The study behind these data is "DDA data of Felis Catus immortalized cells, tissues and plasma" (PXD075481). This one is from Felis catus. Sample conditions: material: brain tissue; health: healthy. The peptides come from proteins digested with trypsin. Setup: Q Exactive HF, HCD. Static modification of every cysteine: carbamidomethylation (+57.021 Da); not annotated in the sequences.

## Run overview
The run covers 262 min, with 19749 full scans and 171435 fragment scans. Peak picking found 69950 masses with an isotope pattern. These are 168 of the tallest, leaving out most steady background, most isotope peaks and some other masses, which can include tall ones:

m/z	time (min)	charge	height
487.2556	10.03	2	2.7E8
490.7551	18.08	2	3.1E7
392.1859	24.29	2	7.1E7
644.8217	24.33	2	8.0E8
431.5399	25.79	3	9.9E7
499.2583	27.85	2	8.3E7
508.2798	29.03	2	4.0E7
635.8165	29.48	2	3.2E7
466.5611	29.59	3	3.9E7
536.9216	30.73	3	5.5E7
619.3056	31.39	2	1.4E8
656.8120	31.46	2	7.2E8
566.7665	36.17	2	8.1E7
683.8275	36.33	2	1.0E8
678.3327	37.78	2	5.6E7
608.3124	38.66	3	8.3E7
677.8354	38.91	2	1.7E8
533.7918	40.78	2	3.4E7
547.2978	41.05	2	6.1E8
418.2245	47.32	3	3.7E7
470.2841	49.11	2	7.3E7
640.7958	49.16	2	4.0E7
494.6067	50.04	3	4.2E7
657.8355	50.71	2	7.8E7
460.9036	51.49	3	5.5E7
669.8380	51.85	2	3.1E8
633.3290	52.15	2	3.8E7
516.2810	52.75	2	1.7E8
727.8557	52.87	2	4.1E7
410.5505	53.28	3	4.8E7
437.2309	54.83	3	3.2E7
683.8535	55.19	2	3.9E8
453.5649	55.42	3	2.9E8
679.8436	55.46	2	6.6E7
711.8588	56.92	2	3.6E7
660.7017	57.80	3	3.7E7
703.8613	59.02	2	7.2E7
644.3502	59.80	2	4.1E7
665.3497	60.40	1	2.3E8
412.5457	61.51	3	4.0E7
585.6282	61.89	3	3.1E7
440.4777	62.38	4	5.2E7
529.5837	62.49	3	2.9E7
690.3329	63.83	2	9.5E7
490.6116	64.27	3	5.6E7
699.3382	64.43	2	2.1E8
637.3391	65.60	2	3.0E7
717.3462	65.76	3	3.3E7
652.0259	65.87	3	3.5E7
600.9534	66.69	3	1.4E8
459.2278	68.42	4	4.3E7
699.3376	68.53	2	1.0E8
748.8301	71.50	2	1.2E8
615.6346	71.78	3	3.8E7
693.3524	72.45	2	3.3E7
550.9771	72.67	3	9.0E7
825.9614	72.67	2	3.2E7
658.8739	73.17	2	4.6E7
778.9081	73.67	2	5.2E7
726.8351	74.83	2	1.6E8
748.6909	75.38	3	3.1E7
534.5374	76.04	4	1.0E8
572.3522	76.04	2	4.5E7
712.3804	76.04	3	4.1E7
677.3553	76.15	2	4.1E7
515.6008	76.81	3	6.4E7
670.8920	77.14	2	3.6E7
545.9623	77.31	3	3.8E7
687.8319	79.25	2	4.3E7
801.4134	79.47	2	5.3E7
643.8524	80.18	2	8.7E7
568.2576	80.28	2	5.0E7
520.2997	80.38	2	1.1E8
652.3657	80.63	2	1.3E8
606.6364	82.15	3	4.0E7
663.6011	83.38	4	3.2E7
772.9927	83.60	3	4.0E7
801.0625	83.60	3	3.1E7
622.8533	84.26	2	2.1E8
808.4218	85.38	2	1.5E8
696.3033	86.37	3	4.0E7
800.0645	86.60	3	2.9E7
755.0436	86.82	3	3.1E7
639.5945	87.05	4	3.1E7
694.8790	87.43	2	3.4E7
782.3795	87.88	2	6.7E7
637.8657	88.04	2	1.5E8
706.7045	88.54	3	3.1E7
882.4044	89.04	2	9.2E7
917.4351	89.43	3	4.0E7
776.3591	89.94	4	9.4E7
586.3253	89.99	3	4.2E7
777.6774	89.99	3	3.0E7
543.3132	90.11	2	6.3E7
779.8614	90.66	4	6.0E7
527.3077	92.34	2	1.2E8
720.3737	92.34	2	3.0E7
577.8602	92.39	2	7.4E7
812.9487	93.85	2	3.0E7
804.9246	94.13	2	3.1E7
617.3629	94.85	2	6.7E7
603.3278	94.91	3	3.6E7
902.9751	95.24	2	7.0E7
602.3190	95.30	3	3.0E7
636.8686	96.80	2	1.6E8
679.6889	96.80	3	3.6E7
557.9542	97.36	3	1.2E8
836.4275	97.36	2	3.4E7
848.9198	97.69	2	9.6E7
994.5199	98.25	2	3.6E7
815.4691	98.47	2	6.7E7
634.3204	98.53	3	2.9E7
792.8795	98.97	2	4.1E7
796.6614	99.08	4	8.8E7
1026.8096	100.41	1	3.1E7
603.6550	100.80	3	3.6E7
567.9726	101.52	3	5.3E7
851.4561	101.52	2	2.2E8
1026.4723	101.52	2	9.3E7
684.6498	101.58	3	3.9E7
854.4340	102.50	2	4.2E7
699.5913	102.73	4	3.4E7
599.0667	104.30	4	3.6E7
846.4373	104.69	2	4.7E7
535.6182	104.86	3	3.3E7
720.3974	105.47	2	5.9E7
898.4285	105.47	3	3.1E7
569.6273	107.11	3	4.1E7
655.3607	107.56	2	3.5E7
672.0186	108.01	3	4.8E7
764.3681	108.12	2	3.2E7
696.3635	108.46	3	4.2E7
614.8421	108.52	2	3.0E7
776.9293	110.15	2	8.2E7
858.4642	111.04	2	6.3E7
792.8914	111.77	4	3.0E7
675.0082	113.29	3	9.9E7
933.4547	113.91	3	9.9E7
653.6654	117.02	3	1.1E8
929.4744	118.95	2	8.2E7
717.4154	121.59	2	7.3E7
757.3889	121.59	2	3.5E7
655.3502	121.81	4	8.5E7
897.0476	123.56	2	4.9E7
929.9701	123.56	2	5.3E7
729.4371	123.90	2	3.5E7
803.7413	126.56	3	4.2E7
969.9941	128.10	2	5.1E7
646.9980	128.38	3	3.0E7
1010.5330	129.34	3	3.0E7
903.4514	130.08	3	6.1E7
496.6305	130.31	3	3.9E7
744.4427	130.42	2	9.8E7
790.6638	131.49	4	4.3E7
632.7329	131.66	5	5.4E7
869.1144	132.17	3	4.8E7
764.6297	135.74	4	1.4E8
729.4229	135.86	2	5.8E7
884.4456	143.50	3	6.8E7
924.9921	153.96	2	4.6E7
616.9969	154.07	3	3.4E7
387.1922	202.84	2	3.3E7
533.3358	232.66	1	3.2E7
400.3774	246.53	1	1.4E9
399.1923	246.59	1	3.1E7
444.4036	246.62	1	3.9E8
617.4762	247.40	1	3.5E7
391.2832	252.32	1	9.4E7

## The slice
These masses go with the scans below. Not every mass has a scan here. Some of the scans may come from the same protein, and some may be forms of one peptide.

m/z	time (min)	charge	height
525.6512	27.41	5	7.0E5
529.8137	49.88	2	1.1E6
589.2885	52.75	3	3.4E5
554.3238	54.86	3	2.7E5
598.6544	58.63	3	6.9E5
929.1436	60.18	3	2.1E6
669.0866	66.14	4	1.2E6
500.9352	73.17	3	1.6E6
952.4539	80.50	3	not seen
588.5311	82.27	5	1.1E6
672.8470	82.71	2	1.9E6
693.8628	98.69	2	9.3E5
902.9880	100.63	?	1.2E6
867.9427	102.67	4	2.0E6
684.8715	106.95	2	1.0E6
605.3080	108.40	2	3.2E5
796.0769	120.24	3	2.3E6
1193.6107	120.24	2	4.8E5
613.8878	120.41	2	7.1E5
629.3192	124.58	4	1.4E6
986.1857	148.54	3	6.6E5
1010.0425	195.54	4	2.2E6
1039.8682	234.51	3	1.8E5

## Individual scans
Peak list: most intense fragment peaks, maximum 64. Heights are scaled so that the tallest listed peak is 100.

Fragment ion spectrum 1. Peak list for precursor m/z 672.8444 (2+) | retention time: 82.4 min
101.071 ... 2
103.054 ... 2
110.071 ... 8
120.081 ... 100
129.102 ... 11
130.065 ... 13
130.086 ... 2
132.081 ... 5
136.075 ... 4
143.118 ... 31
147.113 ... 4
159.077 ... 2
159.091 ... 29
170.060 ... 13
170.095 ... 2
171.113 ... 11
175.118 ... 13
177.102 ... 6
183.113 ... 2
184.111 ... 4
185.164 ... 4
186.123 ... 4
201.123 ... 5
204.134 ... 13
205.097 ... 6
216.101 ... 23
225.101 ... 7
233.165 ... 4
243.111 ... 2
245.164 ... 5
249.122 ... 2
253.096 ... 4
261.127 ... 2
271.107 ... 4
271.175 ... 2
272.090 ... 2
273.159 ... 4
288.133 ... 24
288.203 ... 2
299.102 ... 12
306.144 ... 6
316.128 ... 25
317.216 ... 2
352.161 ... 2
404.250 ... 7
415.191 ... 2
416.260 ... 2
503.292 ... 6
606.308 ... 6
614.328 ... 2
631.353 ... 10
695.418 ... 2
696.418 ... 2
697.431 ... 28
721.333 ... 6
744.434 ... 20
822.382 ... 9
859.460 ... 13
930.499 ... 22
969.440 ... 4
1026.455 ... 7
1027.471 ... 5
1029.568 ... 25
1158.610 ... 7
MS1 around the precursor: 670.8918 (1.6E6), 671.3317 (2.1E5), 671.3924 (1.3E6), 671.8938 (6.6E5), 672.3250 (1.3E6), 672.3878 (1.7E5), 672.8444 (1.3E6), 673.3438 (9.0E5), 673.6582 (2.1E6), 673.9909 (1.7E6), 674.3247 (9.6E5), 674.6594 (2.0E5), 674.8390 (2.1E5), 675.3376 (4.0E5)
Top candidate: WEVADLQSQLR
Match confidence: very high
Also possible: none
Protein: Ubiquinol-cytochrome c reductase core protein 2 (UQCRC2, A0ABI7YQ76)
Ion assignments:
175.118 y1
288.203 y2
416.260 y3
503.292 y4
631.353 y5
744.434 y6
859.460 y7
930.499 y8
1029.568 y9
1158.610 y10
316.128 b2
271.175 y2-NH3
614.328 y5-NH3
288.133 a2
101.071 imm(Q)
159.091 imm(W)

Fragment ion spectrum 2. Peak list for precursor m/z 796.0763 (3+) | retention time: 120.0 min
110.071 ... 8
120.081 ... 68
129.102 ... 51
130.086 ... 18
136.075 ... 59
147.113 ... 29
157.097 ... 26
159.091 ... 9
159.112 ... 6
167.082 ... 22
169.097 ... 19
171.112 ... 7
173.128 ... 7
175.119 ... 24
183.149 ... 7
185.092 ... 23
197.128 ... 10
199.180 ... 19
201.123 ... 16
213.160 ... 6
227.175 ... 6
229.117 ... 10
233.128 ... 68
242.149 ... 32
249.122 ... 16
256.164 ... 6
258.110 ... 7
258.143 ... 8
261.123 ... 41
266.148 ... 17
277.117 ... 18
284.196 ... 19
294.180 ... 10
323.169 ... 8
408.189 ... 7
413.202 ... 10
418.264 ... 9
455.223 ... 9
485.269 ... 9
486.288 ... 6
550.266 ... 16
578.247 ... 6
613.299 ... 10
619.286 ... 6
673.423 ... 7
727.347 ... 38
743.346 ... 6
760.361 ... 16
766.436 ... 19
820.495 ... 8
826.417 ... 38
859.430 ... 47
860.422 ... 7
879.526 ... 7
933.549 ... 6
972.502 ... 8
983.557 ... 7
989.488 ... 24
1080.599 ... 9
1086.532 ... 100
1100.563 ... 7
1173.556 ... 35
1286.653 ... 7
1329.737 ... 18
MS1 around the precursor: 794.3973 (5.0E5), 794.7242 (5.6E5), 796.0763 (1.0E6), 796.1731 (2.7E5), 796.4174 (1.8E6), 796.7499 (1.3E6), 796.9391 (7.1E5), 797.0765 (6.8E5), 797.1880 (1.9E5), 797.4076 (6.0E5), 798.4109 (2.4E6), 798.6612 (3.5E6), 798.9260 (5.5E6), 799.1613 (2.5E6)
Top candidate: FPGSVNSAVLQLSPYVNYQFR
Match confidence: very high
Also possible: none
Protein: Neurofascin (NFASC, A0ABI7YDU5)
Ion assignments:
175.119 y1
613.299 y4
727.347 y5
826.417 y6
989.488 y7
1086.532 y8
1173.556 y9
1286.653 y10
760.361 b8
859.430 b9
972.502 b10
1100.563 b11
743.346 b8-NH3
157.097 int SP-CO
167.082 int SP-H2O
171.112 int AV
173.128 int LS-CO
185.092 int SP
201.123 int LS
213.160 int VL
233.128 int PY-CO
242.149 int LQ
258.143 int SAV
261.123 int PY
284.196 int AVL
455.223 int PGSVN
120.081 imm(F)
136.075 imm(Y)

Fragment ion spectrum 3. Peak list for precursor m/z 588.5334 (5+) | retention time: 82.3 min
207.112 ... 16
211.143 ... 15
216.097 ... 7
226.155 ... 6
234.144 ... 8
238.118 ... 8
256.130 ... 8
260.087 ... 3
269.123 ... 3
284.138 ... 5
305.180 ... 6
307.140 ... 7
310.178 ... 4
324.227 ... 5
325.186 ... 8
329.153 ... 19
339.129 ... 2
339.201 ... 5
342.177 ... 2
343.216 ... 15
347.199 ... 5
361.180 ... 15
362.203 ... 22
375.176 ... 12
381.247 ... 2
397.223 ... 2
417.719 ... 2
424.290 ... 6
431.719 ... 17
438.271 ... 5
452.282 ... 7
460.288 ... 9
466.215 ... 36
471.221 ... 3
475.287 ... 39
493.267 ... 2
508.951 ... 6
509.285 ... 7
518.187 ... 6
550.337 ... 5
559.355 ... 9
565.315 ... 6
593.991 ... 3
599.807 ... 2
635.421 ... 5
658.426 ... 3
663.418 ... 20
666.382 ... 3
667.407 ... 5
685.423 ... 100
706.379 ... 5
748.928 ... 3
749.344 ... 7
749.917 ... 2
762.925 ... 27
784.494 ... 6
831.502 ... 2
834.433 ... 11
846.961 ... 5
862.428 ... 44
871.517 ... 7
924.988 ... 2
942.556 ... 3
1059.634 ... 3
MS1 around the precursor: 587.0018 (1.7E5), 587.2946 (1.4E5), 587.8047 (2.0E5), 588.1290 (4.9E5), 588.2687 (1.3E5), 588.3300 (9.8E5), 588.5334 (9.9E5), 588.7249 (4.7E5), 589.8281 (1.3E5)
Top candidate: RGDHPWIPKPVQIPASSQASVPILGASK with an M+2 precursor
Match confidence: high
Also possible: none
Protein: Microtubule associated protein 6 (MAP6, A0ABI7ZTN6)
Ion assignments:
234.144 y2
305.180 y3
362.203 y4
475.287 y5
685.423 y7
343.216 y7++
784.494 y8
871.517 y9
942.556 y10
329.153 b3
466.215 b4
749.344 b6
375.176 b6++
862.428 b7
431.719 b7++
706.379 b12++
762.925 b13++
508.951 b13+++
846.961 b15++
593.991 b16+++
667.407 y7-H2O
924.988 b17-H2O++
834.433 a7
211.143 int IP
216.097 int SQ
226.155 int PK
238.118 int PAS-H2O
256.130 int PAS
284.138 int PW
324.227 int PIL
325.186 int PVQ
339.201 int QIP
381.247 int PILG
397.223 int PWI
438.271 int PVQI
452.282 int PILGA
471.221 int PASSQ
663.418 int PKPVQI
509.285 b13+++ isotope

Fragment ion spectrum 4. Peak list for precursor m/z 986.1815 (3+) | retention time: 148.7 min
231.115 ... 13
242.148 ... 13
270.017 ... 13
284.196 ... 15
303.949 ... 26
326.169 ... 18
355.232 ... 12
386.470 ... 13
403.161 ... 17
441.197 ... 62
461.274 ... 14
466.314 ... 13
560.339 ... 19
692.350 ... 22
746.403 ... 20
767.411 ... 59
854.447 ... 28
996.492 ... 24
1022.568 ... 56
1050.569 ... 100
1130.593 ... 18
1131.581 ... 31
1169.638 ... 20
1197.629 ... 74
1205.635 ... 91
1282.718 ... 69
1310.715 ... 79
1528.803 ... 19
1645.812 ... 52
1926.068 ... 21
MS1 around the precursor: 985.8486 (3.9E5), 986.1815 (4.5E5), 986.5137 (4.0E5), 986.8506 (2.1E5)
Top candidate: RPVLWDSPVFLPVEDPSFQWVNSLK with an M+1 precursor
Match confidence: high
Also possible: none
Protein: Fatty acid synthase (FASN, A0ABI7YDG3)
Ion assignments:
461.274 y4
560.339 y5
1205.635 y10
1645.812 y14
466.314 b4
767.411 b6
854.447 b7
1050.569 b9
1197.629 b10
1310.715 b11
1022.568 a9
1169.638 a10
1282.718 a11
326.169 int PVE
441.197 int PVED

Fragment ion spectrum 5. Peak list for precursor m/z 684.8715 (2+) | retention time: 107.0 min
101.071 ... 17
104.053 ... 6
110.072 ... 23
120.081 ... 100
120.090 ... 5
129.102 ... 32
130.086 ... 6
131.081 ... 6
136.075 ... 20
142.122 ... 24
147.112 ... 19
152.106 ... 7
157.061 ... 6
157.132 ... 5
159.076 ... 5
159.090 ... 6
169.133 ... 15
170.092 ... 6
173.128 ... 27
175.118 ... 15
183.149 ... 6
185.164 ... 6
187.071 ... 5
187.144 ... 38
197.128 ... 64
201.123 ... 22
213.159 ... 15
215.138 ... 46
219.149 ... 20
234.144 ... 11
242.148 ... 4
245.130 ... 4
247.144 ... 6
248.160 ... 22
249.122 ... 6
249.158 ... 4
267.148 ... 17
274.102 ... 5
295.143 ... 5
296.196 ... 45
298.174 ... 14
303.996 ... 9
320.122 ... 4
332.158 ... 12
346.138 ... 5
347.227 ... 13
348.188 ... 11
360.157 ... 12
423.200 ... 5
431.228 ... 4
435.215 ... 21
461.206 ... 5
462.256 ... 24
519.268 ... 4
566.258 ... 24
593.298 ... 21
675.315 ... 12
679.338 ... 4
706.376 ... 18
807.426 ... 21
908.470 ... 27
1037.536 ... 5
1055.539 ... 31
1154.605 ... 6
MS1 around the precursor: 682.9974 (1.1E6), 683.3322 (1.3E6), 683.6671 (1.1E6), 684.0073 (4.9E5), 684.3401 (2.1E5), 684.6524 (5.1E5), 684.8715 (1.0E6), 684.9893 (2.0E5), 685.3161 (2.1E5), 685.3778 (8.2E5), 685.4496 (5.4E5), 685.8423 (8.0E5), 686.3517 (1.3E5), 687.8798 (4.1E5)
Top candidate: LTVFTTLMDVTK
Match confidence: very high
Also possible: none
Protein: Acid ceramidase (ASAH1, A0ABI7WUS1)
Ion assignments:
147.112 y1
248.160 y2
347.227 y3
462.256 y4
593.298 y5
706.376 y6
807.426 y7
908.470 y8
1055.539 y9
1154.605 y10
215.138 b2
129.102 y1-H2O
130.086 y1-NH3
1037.536 y9-H2O
519.268 y9-H2O++
197.128 b2-H2O
296.196 b3-H2O
187.144 a2
173.128 int TV-CO
201.123 int TV
219.149 int VF-CO
245.130 int LM
247.144 int VF
249.122 int FT
360.157 int LMD
461.206 int TLMD
104.053 imm(M)
120.081 imm(F)
Another precursor seems to contribute: FFQSFGDLSSADAIMSNSK/3 at m/z 684.65, with y2 234.144, b2 295.143, y3 348.188, b3 423.200, y4 435.215, y5 566.258, y6 679.338

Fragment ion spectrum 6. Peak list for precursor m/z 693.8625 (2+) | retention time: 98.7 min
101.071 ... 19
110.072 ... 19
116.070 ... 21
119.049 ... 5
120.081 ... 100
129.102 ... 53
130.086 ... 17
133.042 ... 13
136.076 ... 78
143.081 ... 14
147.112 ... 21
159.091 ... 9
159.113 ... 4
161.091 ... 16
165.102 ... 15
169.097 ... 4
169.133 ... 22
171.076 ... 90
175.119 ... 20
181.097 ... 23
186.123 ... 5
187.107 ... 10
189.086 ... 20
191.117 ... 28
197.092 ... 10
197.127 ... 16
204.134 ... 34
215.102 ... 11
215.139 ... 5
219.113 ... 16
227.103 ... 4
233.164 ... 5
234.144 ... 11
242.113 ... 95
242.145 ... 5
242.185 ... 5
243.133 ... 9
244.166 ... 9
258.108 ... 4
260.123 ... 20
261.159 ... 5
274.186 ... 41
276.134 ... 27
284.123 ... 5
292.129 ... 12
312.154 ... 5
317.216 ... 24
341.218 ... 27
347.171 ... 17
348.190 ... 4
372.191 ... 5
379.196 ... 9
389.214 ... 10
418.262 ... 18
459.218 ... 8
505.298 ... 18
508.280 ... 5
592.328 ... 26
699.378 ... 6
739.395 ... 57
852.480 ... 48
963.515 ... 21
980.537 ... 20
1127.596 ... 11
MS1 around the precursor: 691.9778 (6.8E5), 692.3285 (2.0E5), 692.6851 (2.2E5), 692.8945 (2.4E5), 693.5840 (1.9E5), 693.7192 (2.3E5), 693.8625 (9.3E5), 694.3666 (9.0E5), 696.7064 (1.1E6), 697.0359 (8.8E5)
Top candidate: STAFQLFSSTLGK
Match confidence: very high
Also possible: none
Protein: Serotransferrin (TF, A0ABI7XZV6)
Ion assignments:
147.112 y1
204.134 y2
317.216 y3
418.262 y4
505.298 y5
592.328 y6
739.395 y7
852.480 y8
980.537 y9
1127.596 y10
189.086 b2
260.123 b3
129.102 y1-H2O
130.086 y1-NH3
186.123 y2-H2O
187.107 y2-NH3
963.515 y9-NH3
171.076 b2-H2O
242.113 b3-H2O
161.091 a2
191.117 int AF-CO
197.127 int TL-H2O
215.139 int TL
219.113 int AF
233.164 int LF-CO
261.159 int LF
276.134 int FQ
347.171 int AFQ
348.190 int LFS
389.214 int FQL
101.071 imm(Q)
120.081 imm(F)

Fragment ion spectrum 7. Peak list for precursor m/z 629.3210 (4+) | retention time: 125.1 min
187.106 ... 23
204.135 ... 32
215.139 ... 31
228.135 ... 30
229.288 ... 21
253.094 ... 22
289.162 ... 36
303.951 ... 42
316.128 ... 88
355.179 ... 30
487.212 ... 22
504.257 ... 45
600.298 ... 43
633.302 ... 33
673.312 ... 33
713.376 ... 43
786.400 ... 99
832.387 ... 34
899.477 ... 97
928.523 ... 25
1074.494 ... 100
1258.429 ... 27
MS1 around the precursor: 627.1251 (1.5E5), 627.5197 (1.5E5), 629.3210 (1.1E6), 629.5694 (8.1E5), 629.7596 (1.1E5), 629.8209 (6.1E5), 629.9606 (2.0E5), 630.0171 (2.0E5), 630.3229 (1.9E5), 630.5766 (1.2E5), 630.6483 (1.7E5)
Top candidate: SVGGKEDLIWELLNQAQEHYGK
Match confidence: high
Also possible: none
Protein: Serotransferrin (TF, A0ABI7XZV6)
Ion assignments:
204.135 y2
504.257 y4
633.302 y5
832.387 y7
1074.494 y9
187.106 b2
673.312 b7
786.400 b8
899.477 b9
228.135 int LN
316.128 int WE

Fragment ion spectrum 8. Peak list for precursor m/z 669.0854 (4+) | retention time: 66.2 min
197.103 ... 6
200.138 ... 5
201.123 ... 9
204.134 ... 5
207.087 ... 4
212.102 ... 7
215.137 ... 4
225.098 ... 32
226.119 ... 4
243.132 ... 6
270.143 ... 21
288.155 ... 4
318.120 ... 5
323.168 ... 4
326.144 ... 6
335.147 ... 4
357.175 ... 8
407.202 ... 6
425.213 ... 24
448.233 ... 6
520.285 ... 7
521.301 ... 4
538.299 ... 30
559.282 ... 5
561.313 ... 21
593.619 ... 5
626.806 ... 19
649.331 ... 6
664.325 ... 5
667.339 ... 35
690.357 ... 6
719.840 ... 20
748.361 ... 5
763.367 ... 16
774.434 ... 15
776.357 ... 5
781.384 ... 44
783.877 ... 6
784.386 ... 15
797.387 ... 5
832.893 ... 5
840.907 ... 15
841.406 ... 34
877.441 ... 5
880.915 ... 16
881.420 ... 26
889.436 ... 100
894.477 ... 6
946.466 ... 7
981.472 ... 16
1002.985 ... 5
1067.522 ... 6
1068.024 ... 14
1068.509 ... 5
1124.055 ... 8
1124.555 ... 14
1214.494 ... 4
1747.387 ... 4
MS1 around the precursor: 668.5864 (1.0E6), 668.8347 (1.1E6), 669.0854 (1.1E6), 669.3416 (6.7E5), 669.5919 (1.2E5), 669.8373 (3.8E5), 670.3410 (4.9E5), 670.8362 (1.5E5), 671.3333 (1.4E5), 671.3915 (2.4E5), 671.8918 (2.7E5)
Top candidate: HSTVLENLPNKADRDQYELLCR with an M+2 precursor
Match confidence: very high
Also possible: none
Protein: Serotransferrin (TF, A0ABI7XZV6)
Ion assignments:
335.147 y2
448.233 y3
561.313 y4
690.357 y5
981.472 y7
626.806 y9++
719.840 y11++
783.877 y12++
840.907 y13++
889.436 y14++
1002.985 y16++
1067.522 y17++
1124.055 y18++
225.098 b2
326.144 b3
425.213 b4
538.299 b5
667.339 b6
781.384 b7
894.477 b8
318.120 y2-NH3
880.915 y14-NH3++
207.087 b2-H2O
407.202 b4-H2O
520.285 b5-H2O
649.331 b6-H2O
763.367 b7-H2O
877.441 b8-NH3
197.103 a2
664.325 prec-NH3++++
200.138 int KA
201.123 int TV
212.102 int PN
215.137 int LE-CO
243.132 int LE
270.143 int STV-H2O
288.155 int STV
357.175 int LEN
784.386 y12++ isotope
841.406 y13++ isotope
881.420 y14-NH3++ isotope
1068.024 y17++ isotope
1124.555 y18++ isotope

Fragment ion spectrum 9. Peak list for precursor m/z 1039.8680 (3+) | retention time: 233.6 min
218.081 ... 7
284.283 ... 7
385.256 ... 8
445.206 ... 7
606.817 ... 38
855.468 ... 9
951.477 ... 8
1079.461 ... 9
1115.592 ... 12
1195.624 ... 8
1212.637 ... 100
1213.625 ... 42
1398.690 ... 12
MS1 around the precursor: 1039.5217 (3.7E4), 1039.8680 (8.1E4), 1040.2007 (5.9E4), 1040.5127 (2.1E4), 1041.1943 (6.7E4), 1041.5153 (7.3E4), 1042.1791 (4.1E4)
Top candidate: GGLVGTPAPFSIDTKGAGTGGLGLTVEGPCEAK with an M+3 precursor
Match confidence: low
Also possible: none
Protein: a variant or close relative of Calponin-homology (CH) domain-containing protein (FLNA, A0ABI7VSR4), if the peptide is right
Ion assignments:
445.206 y8++
1212.637 b13

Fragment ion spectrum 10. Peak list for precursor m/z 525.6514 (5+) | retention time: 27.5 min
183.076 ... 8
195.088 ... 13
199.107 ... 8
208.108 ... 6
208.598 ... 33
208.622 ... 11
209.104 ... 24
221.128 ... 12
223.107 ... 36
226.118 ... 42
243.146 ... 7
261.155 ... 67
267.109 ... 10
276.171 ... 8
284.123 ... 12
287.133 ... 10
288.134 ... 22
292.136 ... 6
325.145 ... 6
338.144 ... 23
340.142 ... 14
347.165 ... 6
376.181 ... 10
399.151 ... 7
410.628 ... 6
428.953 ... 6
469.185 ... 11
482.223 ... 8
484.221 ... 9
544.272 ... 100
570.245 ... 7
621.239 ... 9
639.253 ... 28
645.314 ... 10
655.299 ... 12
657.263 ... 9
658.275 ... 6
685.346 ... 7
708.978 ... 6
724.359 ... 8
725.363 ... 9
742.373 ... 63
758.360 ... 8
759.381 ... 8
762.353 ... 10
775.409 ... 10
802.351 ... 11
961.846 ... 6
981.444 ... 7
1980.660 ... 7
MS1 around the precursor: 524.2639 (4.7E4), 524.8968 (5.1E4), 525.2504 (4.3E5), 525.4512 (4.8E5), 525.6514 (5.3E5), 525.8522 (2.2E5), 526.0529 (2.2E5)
Top candidate: MAHETSYSAQFKGEANKPTPADNK with an M+2 precursor
Match confidence: moderate
Also possible: MAHETSYSAQFKGEAN(+0.98)KPTPADNK with an M+1 precursor (very low)
Protein: Microtubule associated protein 6 (MAP6, A0ABI7ZTN6)
Ion assignments under the best match:
261.155 y2
376.181 y3
544.272 y5
645.314 y6
742.373 y7
685.346 y13++
340.142 b3
469.185 b4
657.263 b6
243.146 y2-H2O
724.359 y7-H2O
639.253 b6-H2O
199.107 int PT
209.104 int AH
267.109 int HE
276.171 int FK
284.123 int PAD
287.133 int SAQ
338.144 int AHE
482.223 int PTPAD
725.363 y7-H2O isotope

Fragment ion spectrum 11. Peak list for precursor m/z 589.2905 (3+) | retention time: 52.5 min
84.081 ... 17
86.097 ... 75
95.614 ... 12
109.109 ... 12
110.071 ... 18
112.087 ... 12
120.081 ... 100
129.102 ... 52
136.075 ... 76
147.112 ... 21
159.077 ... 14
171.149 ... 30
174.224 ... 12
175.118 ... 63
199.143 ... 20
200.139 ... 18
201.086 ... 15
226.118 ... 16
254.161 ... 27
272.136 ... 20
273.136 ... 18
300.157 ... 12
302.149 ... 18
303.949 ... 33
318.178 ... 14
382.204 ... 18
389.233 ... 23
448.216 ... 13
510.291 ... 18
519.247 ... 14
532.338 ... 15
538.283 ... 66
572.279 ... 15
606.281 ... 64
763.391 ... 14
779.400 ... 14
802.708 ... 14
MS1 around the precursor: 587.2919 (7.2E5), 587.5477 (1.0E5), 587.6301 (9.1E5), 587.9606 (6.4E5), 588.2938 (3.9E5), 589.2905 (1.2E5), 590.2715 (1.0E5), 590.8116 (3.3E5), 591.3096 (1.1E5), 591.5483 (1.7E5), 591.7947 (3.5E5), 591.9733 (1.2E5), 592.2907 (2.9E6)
Top candidate: RPHFPQFSYSASGRE
Match confidence: very high
Also possible: none
Protein: non-specific serine/threonine protein kinase (AKT3, A0ABI7WWH4)
Ion assignments:
448.216 y4
519.247 y5
606.281 y6
254.161 b2
538.283 b4
318.178 b5++
763.391 b6
382.204 b6++
572.279 b9-NH3++
510.291 a4
159.077 int SA
226.118 int PQ
110.071 imm(H)
112.087 imm(R-NH3)
120.081 imm(F)
136.075 imm(Y)

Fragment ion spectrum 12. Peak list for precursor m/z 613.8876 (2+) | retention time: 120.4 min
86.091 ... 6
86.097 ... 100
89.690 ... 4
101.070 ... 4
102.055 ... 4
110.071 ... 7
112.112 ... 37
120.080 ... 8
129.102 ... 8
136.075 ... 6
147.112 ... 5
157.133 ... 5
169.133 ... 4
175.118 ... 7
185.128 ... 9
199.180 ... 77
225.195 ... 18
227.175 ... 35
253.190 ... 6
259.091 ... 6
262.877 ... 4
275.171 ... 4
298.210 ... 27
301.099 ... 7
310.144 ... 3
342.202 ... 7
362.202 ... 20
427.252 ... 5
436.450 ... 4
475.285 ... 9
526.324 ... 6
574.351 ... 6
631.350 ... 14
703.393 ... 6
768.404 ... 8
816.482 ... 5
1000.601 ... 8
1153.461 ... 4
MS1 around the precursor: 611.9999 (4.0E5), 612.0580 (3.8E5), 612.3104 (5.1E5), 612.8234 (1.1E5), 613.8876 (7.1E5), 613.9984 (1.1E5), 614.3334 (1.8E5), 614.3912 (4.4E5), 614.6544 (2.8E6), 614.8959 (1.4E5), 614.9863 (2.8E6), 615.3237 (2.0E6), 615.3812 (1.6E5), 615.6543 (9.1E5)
Top candidate: LIALLEVLSQK
Match confidence: very high
Also possible: none
Protein: Calponin-homology (CH) domain-containing protein (FLNA, A0ABI7VSR4)
Ion assignments:
147.112 y1
275.171 y2
362.202 y3
475.285 y4
574.351 y5
703.393 y6
816.482 y7
1000.601 y9
227.175 b2
298.210 b3
129.102 y1-H2O
199.180 a2
157.133 int IA-CO
185.128 int IA
342.202 int LEV
427.252 int ALLE
86.097 imm(L/I)
101.070 imm(Q)
102.055 imm(E)

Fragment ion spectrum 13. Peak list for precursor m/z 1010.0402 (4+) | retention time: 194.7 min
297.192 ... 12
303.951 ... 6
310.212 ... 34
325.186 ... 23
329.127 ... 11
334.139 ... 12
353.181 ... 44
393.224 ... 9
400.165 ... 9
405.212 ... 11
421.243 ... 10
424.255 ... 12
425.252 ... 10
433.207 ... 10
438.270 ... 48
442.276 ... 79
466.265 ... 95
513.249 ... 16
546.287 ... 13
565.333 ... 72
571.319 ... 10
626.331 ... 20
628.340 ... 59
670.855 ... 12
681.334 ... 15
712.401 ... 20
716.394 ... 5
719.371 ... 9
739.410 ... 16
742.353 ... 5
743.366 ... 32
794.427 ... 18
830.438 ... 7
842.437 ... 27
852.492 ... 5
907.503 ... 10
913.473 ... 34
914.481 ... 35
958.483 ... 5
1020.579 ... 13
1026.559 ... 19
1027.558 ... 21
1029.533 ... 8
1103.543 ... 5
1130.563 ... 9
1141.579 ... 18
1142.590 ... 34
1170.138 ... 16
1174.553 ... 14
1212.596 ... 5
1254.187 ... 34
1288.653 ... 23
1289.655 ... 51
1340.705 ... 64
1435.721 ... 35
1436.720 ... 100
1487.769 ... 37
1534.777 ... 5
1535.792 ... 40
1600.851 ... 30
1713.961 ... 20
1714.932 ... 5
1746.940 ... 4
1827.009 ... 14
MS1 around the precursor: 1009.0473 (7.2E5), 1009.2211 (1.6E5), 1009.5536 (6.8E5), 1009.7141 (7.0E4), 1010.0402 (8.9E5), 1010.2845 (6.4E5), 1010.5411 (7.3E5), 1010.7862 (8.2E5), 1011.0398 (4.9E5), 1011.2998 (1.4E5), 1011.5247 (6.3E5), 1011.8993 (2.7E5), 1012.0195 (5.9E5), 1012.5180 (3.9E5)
Top candidate: FADVLGLEEEALGSVPAPACALLLLFPLTAQHENFRK
Match confidence: high
Also possible: none
Protein: Ubiquitin carboxyl-terminal hydrolase (UCHL1, A0ABI7ZPN9)
Ion assignments:
830.438 y6
958.483 y7
1029.533 y8
1130.563 y9
1340.705 y11
670.855 y11++
1487.769 y12
1600.851 y13
1713.961 y14
1827.009 y15
1170.138 y20++
1254.187 y22++
334.139 b3
433.207 b4
546.287 b5
716.394 b7
1103.543 b10
1174.553 b11
405.212 a4
329.127 int PAC
400.165 int APAC
513.249 int PACAL
626.331 int PACALL

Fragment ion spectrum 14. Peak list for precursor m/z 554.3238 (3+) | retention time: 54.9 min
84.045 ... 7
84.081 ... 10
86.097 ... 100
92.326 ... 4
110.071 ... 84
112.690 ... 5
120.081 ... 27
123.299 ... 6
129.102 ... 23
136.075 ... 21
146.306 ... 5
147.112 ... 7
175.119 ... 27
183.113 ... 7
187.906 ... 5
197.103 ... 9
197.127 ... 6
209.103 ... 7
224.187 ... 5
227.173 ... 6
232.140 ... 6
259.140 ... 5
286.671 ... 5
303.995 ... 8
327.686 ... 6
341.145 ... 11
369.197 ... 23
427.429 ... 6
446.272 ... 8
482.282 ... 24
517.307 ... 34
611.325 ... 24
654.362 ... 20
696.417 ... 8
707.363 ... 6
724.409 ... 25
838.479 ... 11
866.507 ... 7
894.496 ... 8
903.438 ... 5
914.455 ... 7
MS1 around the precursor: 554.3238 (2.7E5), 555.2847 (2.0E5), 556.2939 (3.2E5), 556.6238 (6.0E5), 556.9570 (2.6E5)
Top candidate: RPGVSNLVAIHAAVTR
Match confidence: high
Also possible: none
Protein: tryptophan--tRNA ligase (WARS2, A0ABI7Z8J9)
Ion assignments:
175.119 y1
446.272 y4
517.307 y5
654.362 y6
327.686 y6++
838.479 y8
611.325 b6
724.409 b7
259.140 y2-NH3
696.417 a7
209.103 int HA
86.097 imm(L/I)
110.071 imm(H)

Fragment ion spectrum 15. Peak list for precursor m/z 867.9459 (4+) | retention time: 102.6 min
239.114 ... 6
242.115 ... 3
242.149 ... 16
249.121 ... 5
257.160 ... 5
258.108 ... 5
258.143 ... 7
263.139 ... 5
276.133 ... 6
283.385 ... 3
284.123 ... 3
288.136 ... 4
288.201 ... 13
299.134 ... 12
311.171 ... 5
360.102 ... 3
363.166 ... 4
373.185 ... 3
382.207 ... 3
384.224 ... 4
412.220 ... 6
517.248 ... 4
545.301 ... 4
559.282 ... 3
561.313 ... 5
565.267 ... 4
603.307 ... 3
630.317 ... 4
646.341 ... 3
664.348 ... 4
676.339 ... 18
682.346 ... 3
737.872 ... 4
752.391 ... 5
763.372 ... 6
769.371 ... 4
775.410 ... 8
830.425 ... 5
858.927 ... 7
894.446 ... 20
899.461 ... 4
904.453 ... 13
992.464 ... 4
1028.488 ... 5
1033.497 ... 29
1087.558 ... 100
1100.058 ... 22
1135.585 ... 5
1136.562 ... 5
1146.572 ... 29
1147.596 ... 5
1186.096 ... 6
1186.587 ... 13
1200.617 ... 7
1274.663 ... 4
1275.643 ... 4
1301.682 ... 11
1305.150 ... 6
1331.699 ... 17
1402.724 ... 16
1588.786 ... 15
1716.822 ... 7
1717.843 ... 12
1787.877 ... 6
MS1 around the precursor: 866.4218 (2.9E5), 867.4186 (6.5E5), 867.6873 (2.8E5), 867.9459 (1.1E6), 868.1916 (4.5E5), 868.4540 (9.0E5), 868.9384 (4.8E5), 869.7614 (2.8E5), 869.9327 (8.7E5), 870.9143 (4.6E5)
Top candidate: LGASTSAVATHTTAPSGGLAGAGEAGKLEEVMQELR with an M+1 precursor
Match confidence: very high
Also possible: none
Protein: Coronin (CORO1B, A0ABI8A6A9)
Ion assignments:
288.201 y2
545.301 y4
676.339 y5
775.410 y6
904.453 y7
1033.497 y8
517.248 y8++
1146.572 y9
1274.663 y10
1331.699 y11
1402.724 y12
1588.786 y14
830.425 y15++
1716.822 y16
858.927 y16++
1787.877 y17
894.446 y17++
1100.058 y22++
1135.585 y23++
1186.096 y24++
1305.150 y26++
242.149 b3
311.171 b4-H2O
412.220 b5-H2O
239.114 int TH
257.160 int AGK
258.108 int QE
258.143 int SAV
299.134 int PSGG

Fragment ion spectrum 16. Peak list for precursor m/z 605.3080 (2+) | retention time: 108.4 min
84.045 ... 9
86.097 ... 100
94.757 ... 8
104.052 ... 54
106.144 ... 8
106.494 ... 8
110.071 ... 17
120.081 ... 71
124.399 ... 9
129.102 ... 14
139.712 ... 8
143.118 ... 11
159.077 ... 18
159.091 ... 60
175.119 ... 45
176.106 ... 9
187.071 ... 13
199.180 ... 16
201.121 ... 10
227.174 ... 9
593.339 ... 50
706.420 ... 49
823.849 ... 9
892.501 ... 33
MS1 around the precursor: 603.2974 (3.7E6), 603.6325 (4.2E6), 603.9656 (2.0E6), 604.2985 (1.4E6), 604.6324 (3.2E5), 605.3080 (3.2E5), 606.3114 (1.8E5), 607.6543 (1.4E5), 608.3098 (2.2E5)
Top candidate: DAMWIGFITR
Match confidence: very high
Also possible: none
Protein: Acid ceramidase (ASAH1, A0ABI7WUS1)
Ion assignments:
175.119 y1
593.339 y5
706.420 y6
892.501 y7
187.071 b2
159.077 a2
86.097 imm(L/I)
104.052 imm(M)
120.081 imm(F)
159.091 imm(W)

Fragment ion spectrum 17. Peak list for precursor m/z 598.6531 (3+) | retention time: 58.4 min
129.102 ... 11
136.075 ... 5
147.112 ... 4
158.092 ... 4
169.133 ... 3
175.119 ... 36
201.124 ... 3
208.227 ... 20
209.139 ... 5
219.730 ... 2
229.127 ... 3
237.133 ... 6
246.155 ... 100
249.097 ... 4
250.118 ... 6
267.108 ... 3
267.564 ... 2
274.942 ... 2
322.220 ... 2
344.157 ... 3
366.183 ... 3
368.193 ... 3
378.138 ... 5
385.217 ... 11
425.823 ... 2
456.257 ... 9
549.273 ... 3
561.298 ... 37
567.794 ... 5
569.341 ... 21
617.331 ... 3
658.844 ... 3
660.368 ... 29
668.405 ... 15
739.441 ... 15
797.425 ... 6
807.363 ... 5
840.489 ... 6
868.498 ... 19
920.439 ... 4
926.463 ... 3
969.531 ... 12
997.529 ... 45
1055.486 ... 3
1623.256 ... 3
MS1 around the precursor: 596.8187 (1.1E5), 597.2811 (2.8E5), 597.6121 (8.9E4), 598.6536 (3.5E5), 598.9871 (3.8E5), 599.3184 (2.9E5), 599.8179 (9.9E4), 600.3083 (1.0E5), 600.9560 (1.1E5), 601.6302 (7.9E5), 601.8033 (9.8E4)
Top candidate: RLDALVAEEHVTVDAR
Match confidence: very high
Also possible: none
Protein: Nudix hydrolase domain-containing protein (NUDT5, A0ABI7Z1V7)
Ion assignments:
175.119 y1
246.155 y2
561.298 y5
660.368 y6
797.425 y7
926.463 y8
385.217 b3
456.257 b4
569.341 b5
668.405 b6
739.441 b7
868.498 b8
997.529 b9
567.794 b10++
617.331 b11++
158.092 y1-NH3
229.127 y2-NH3
344.157 y3-NH3
368.193 b3-NH3
658.844 b12-H2O++
840.489 a8
969.531 a9
201.124 int VT
209.139 int HV-CO
237.133 int HV
249.097 int EH-H2O
267.108 int EH

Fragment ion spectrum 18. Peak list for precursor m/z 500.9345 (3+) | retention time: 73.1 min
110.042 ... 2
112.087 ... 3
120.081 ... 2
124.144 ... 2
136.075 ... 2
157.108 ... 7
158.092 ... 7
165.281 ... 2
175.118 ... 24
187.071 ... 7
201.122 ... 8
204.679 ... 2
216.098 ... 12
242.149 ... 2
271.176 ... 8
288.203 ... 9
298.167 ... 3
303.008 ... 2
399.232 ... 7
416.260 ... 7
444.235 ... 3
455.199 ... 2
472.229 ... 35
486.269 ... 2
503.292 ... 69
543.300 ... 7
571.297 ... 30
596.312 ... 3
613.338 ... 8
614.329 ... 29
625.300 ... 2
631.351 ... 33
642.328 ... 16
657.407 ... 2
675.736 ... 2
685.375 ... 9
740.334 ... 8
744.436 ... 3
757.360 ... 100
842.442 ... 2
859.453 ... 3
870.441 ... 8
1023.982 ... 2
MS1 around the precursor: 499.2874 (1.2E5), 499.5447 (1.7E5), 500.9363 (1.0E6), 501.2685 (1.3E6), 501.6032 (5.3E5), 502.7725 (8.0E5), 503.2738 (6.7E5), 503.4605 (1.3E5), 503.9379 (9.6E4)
Against scan 1, this peptide measures about 156.11 Da heavier. Recurring here: scan 1's y1, y2, y3, y4, y5, y6 and y7. Moved by the same mass: scan 1's b2 to 472.229 (b3 here).
Top candidate: RWEVADLQSQLR
Match confidence: very high
Also possible: none
Protein: Ubiquinol-cytochrome c reductase core protein 2 (UQCRC2, A0ABI7YQ76)
Ion assignments:
175.118 y1
288.203 y2
416.260 y3
503.292 y4
631.351 y5
744.436 y6
859.453 y7
472.229 b3
571.297 b4
642.328 b5
757.360 b6
870.441 b7
157.108 y1-H2O
158.092 y1-NH3
271.176 y2-NH3
399.232 y3-NH3
486.269 y4-NH3
613.338 y5-H2O
614.329 y5-NH3
455.199 b3-NH3
740.334 b6-NH3
444.235 a3
543.300 a4
187.071 int AD
216.098 int QS
242.149 int LQ
112.087 imm(R-NH3)

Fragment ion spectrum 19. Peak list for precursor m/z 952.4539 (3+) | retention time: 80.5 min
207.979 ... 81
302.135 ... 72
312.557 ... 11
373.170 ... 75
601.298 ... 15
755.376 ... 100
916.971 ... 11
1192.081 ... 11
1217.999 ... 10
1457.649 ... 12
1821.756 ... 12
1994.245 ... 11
Top candidate: SDVAVPLTLHNYSDLESEEPGPGGGASR with an M+1 precursor
Match confidence: moderate
Also possible: SDVAVPLTLHN(+0.98)YSDLESEEPGPGGGASR (very low)
Protein: MAP6 domain containing 1 (MAP6D1, A0ABI7XU45)
Ion assignments under the best match:
601.298 y7
755.376 y9
1457.649 y15
1821.756 y18
1192.081 y23++
302.135 b3
373.170 b4

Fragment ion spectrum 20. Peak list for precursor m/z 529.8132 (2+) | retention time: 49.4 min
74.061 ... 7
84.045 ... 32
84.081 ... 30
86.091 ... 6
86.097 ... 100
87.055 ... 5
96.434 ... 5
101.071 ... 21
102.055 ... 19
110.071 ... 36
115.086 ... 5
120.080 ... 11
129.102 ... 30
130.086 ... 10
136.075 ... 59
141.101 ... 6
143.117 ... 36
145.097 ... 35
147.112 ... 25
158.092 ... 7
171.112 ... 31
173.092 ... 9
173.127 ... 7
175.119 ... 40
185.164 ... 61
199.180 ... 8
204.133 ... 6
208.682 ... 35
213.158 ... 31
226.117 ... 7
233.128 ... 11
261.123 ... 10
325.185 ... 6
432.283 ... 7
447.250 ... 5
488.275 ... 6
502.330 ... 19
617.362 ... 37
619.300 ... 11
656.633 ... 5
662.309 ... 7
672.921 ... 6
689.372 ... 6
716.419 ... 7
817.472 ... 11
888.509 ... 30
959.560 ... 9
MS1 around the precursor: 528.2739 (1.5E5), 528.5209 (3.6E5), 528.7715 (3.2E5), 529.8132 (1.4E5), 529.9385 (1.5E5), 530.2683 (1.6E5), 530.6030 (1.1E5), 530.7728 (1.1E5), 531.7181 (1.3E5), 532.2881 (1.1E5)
Top candidate: VAATVDLITR
Match confidence: very high
Also possible: none
Protein: Fatty acid synthase (FASN, A0ABI7YDG3)
Ion assignments:
175.119 y1
502.330 y4
617.362 y5
716.419 y6
817.472 y7
888.509 y8
959.560 y9
171.112 b2
158.092 y1-NH3
325.185 b4-H2O
143.117 a2
74.061 imm(T)
86.097 imm(L/I)

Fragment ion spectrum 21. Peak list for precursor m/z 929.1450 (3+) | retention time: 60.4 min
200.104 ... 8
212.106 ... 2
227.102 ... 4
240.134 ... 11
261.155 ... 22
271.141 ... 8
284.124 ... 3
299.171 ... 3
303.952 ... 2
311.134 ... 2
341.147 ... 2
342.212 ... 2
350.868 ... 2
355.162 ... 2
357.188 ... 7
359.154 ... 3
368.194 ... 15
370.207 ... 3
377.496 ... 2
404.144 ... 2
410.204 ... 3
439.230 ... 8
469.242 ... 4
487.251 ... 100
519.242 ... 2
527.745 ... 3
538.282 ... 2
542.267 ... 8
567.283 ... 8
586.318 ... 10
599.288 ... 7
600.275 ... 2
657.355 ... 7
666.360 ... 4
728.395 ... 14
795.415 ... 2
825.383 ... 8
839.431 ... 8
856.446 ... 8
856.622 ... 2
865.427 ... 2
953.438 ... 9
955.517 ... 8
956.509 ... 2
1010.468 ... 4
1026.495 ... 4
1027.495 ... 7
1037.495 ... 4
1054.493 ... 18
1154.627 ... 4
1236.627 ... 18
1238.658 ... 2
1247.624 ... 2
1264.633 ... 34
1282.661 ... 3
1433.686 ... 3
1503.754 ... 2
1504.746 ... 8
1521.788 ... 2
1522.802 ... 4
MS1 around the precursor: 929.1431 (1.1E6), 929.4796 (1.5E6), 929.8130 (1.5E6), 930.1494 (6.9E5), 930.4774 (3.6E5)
Top candidate: RAEGQGPEQTPLPAAQAQVQAAVPEGGK
Match confidence: very high
Also possible: none
Protein: Microtubule associated protein 6 (MAP6, A0ABI7ZTN6)
Ion assignments:
261.155 y3
487.251 y5
586.318 y6
657.355 y7
728.395 y8
856.446 y9
955.517 y10
1154.627 y12
1282.661 y13
1521.788 y16
357.188 b3
542.267 b5
599.288 b6
825.383 b8
953.438 b9
1054.493 b10
527.745 b10++
1264.633 b12
1503.754 b15
469.242 y5-H2O
839.431 y9-NH3
1504.746 y16-NH3
519.242 b10-NH3++
1026.495 a10
1236.627 a12
200.104 int AQ
227.102 int PE
240.134 int PAA
271.141 int AAQ
284.124 int GPE
299.171 int AQV
341.147 int PEGG
355.162 int PEQ
359.154 int EQT
368.194 int PAAQ
370.207 int VQAA
439.230 int PAAQA
567.283 int PAAQAQ
1522.802 y16 isotope

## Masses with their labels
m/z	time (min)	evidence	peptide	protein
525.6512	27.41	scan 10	MAHETSYSAQFKGEANKPTPADNK with an M+2 precursor (uncertain)	MAP6
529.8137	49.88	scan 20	VAATVDLITR	FASN
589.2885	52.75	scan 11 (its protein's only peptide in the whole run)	RPHFPQFSYSASGRE	AKT3 (rests on one peptide)
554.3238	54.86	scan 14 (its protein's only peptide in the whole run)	RPGVSNLVAIHAAVTR	WARS2 (rests on one peptide)
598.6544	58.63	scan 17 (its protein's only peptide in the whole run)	RLDALVAEEHVTVDAR	NUDT5 (rests on one peptide)
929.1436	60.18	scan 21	RAEGQGPEQTPLPAAQAQVQAAVPEGGK	MAP6
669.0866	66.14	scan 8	HSTVLENLPNKADRDQYELLCR with an M+2 precursor	Serotransferrin (A0ABI7XZV6)
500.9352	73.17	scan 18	RWEVADLQSQLR	UQCRC2
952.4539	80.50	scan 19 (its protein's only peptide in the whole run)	SDVAVPLTLHNYSDLESEEPGPGGGASR with an M+1 precursor (uncertain)	MAP6D1 (rests on one peptide)
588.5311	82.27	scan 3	RGDHPWIPKPVQIPASSQASVPILGASK with an M+2 precursor	MAP6
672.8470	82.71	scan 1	WEVADLQSQLR	UQCRC2
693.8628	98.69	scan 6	STAFQLFSSTLGK	Serotransferrin (A0ABI7XZV6)
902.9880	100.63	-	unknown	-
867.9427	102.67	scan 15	LGASTSAVATHTTAPSGGLAGAGEAGKLEEVMQELR with an M+1 precursor	CORO1B
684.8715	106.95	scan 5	LTVFTTLMDVTK	ASAH1
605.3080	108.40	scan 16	DAMWIGFITR	ASAH1
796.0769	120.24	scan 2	FPGSVNSAVLQLSPYVNYQFR	NFASC
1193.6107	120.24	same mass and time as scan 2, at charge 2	FPGSVNSAVLQLSPYVNYQFR	NFASC
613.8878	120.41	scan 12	LIALLEVLSQK	FLNA
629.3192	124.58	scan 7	SVGGKEDLIWELLNQAQEHYGK	Serotransferrin (A0ABI7XZV6)
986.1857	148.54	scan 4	RPVLWDSPVFLPVEDPSFQWVNSLK with an M+1 precursor	FASN
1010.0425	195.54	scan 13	FADVLGLEEEALGSVPAPACALLLLFPLTAQHENFRK	UCHL1
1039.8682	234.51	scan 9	GGLVGTPAPFSIDTKGAGTGGLGLTVEGPCEAK with an M+3 precursor (uncertain)	a variant or close relative of FLNA, if the peptide is right

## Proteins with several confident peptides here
- Scans 1 and 18: 2 peptides of Ubiquinol-cytochrome c reductase core protein 2 (UQCRC2, A0ABI7YQ76). These scans cover residues 148-159 of its 453 residues.
- Scans 3, 10 and 21: 3 peptides of Microtubule associated protein 6 (MAP6, A0ABI7ZTN6). These scans cover residues 170-197, 252-279 and 332-355 of its 770 residues.
- Scans 4 and 20: 2 peptides of Fatty acid synthase (FASN, A0ABI7YDG3). These scans cover residues 1561-1585 and 2554-2563 of its 2668 residues.
- Scans 5 and 16: 2 peptides of Acid ceramidase (ASAH1, A0ABI7WUS1). These scans cover residues 279-288 and 401-412 of its 429 residues.
- Scans 6, 7 and 8: 3 peptides of Serotransferrin (TF, A0ABI7XZV6). These scans cover residues 231-252, 279-300 and 303-315 of its 708 residues.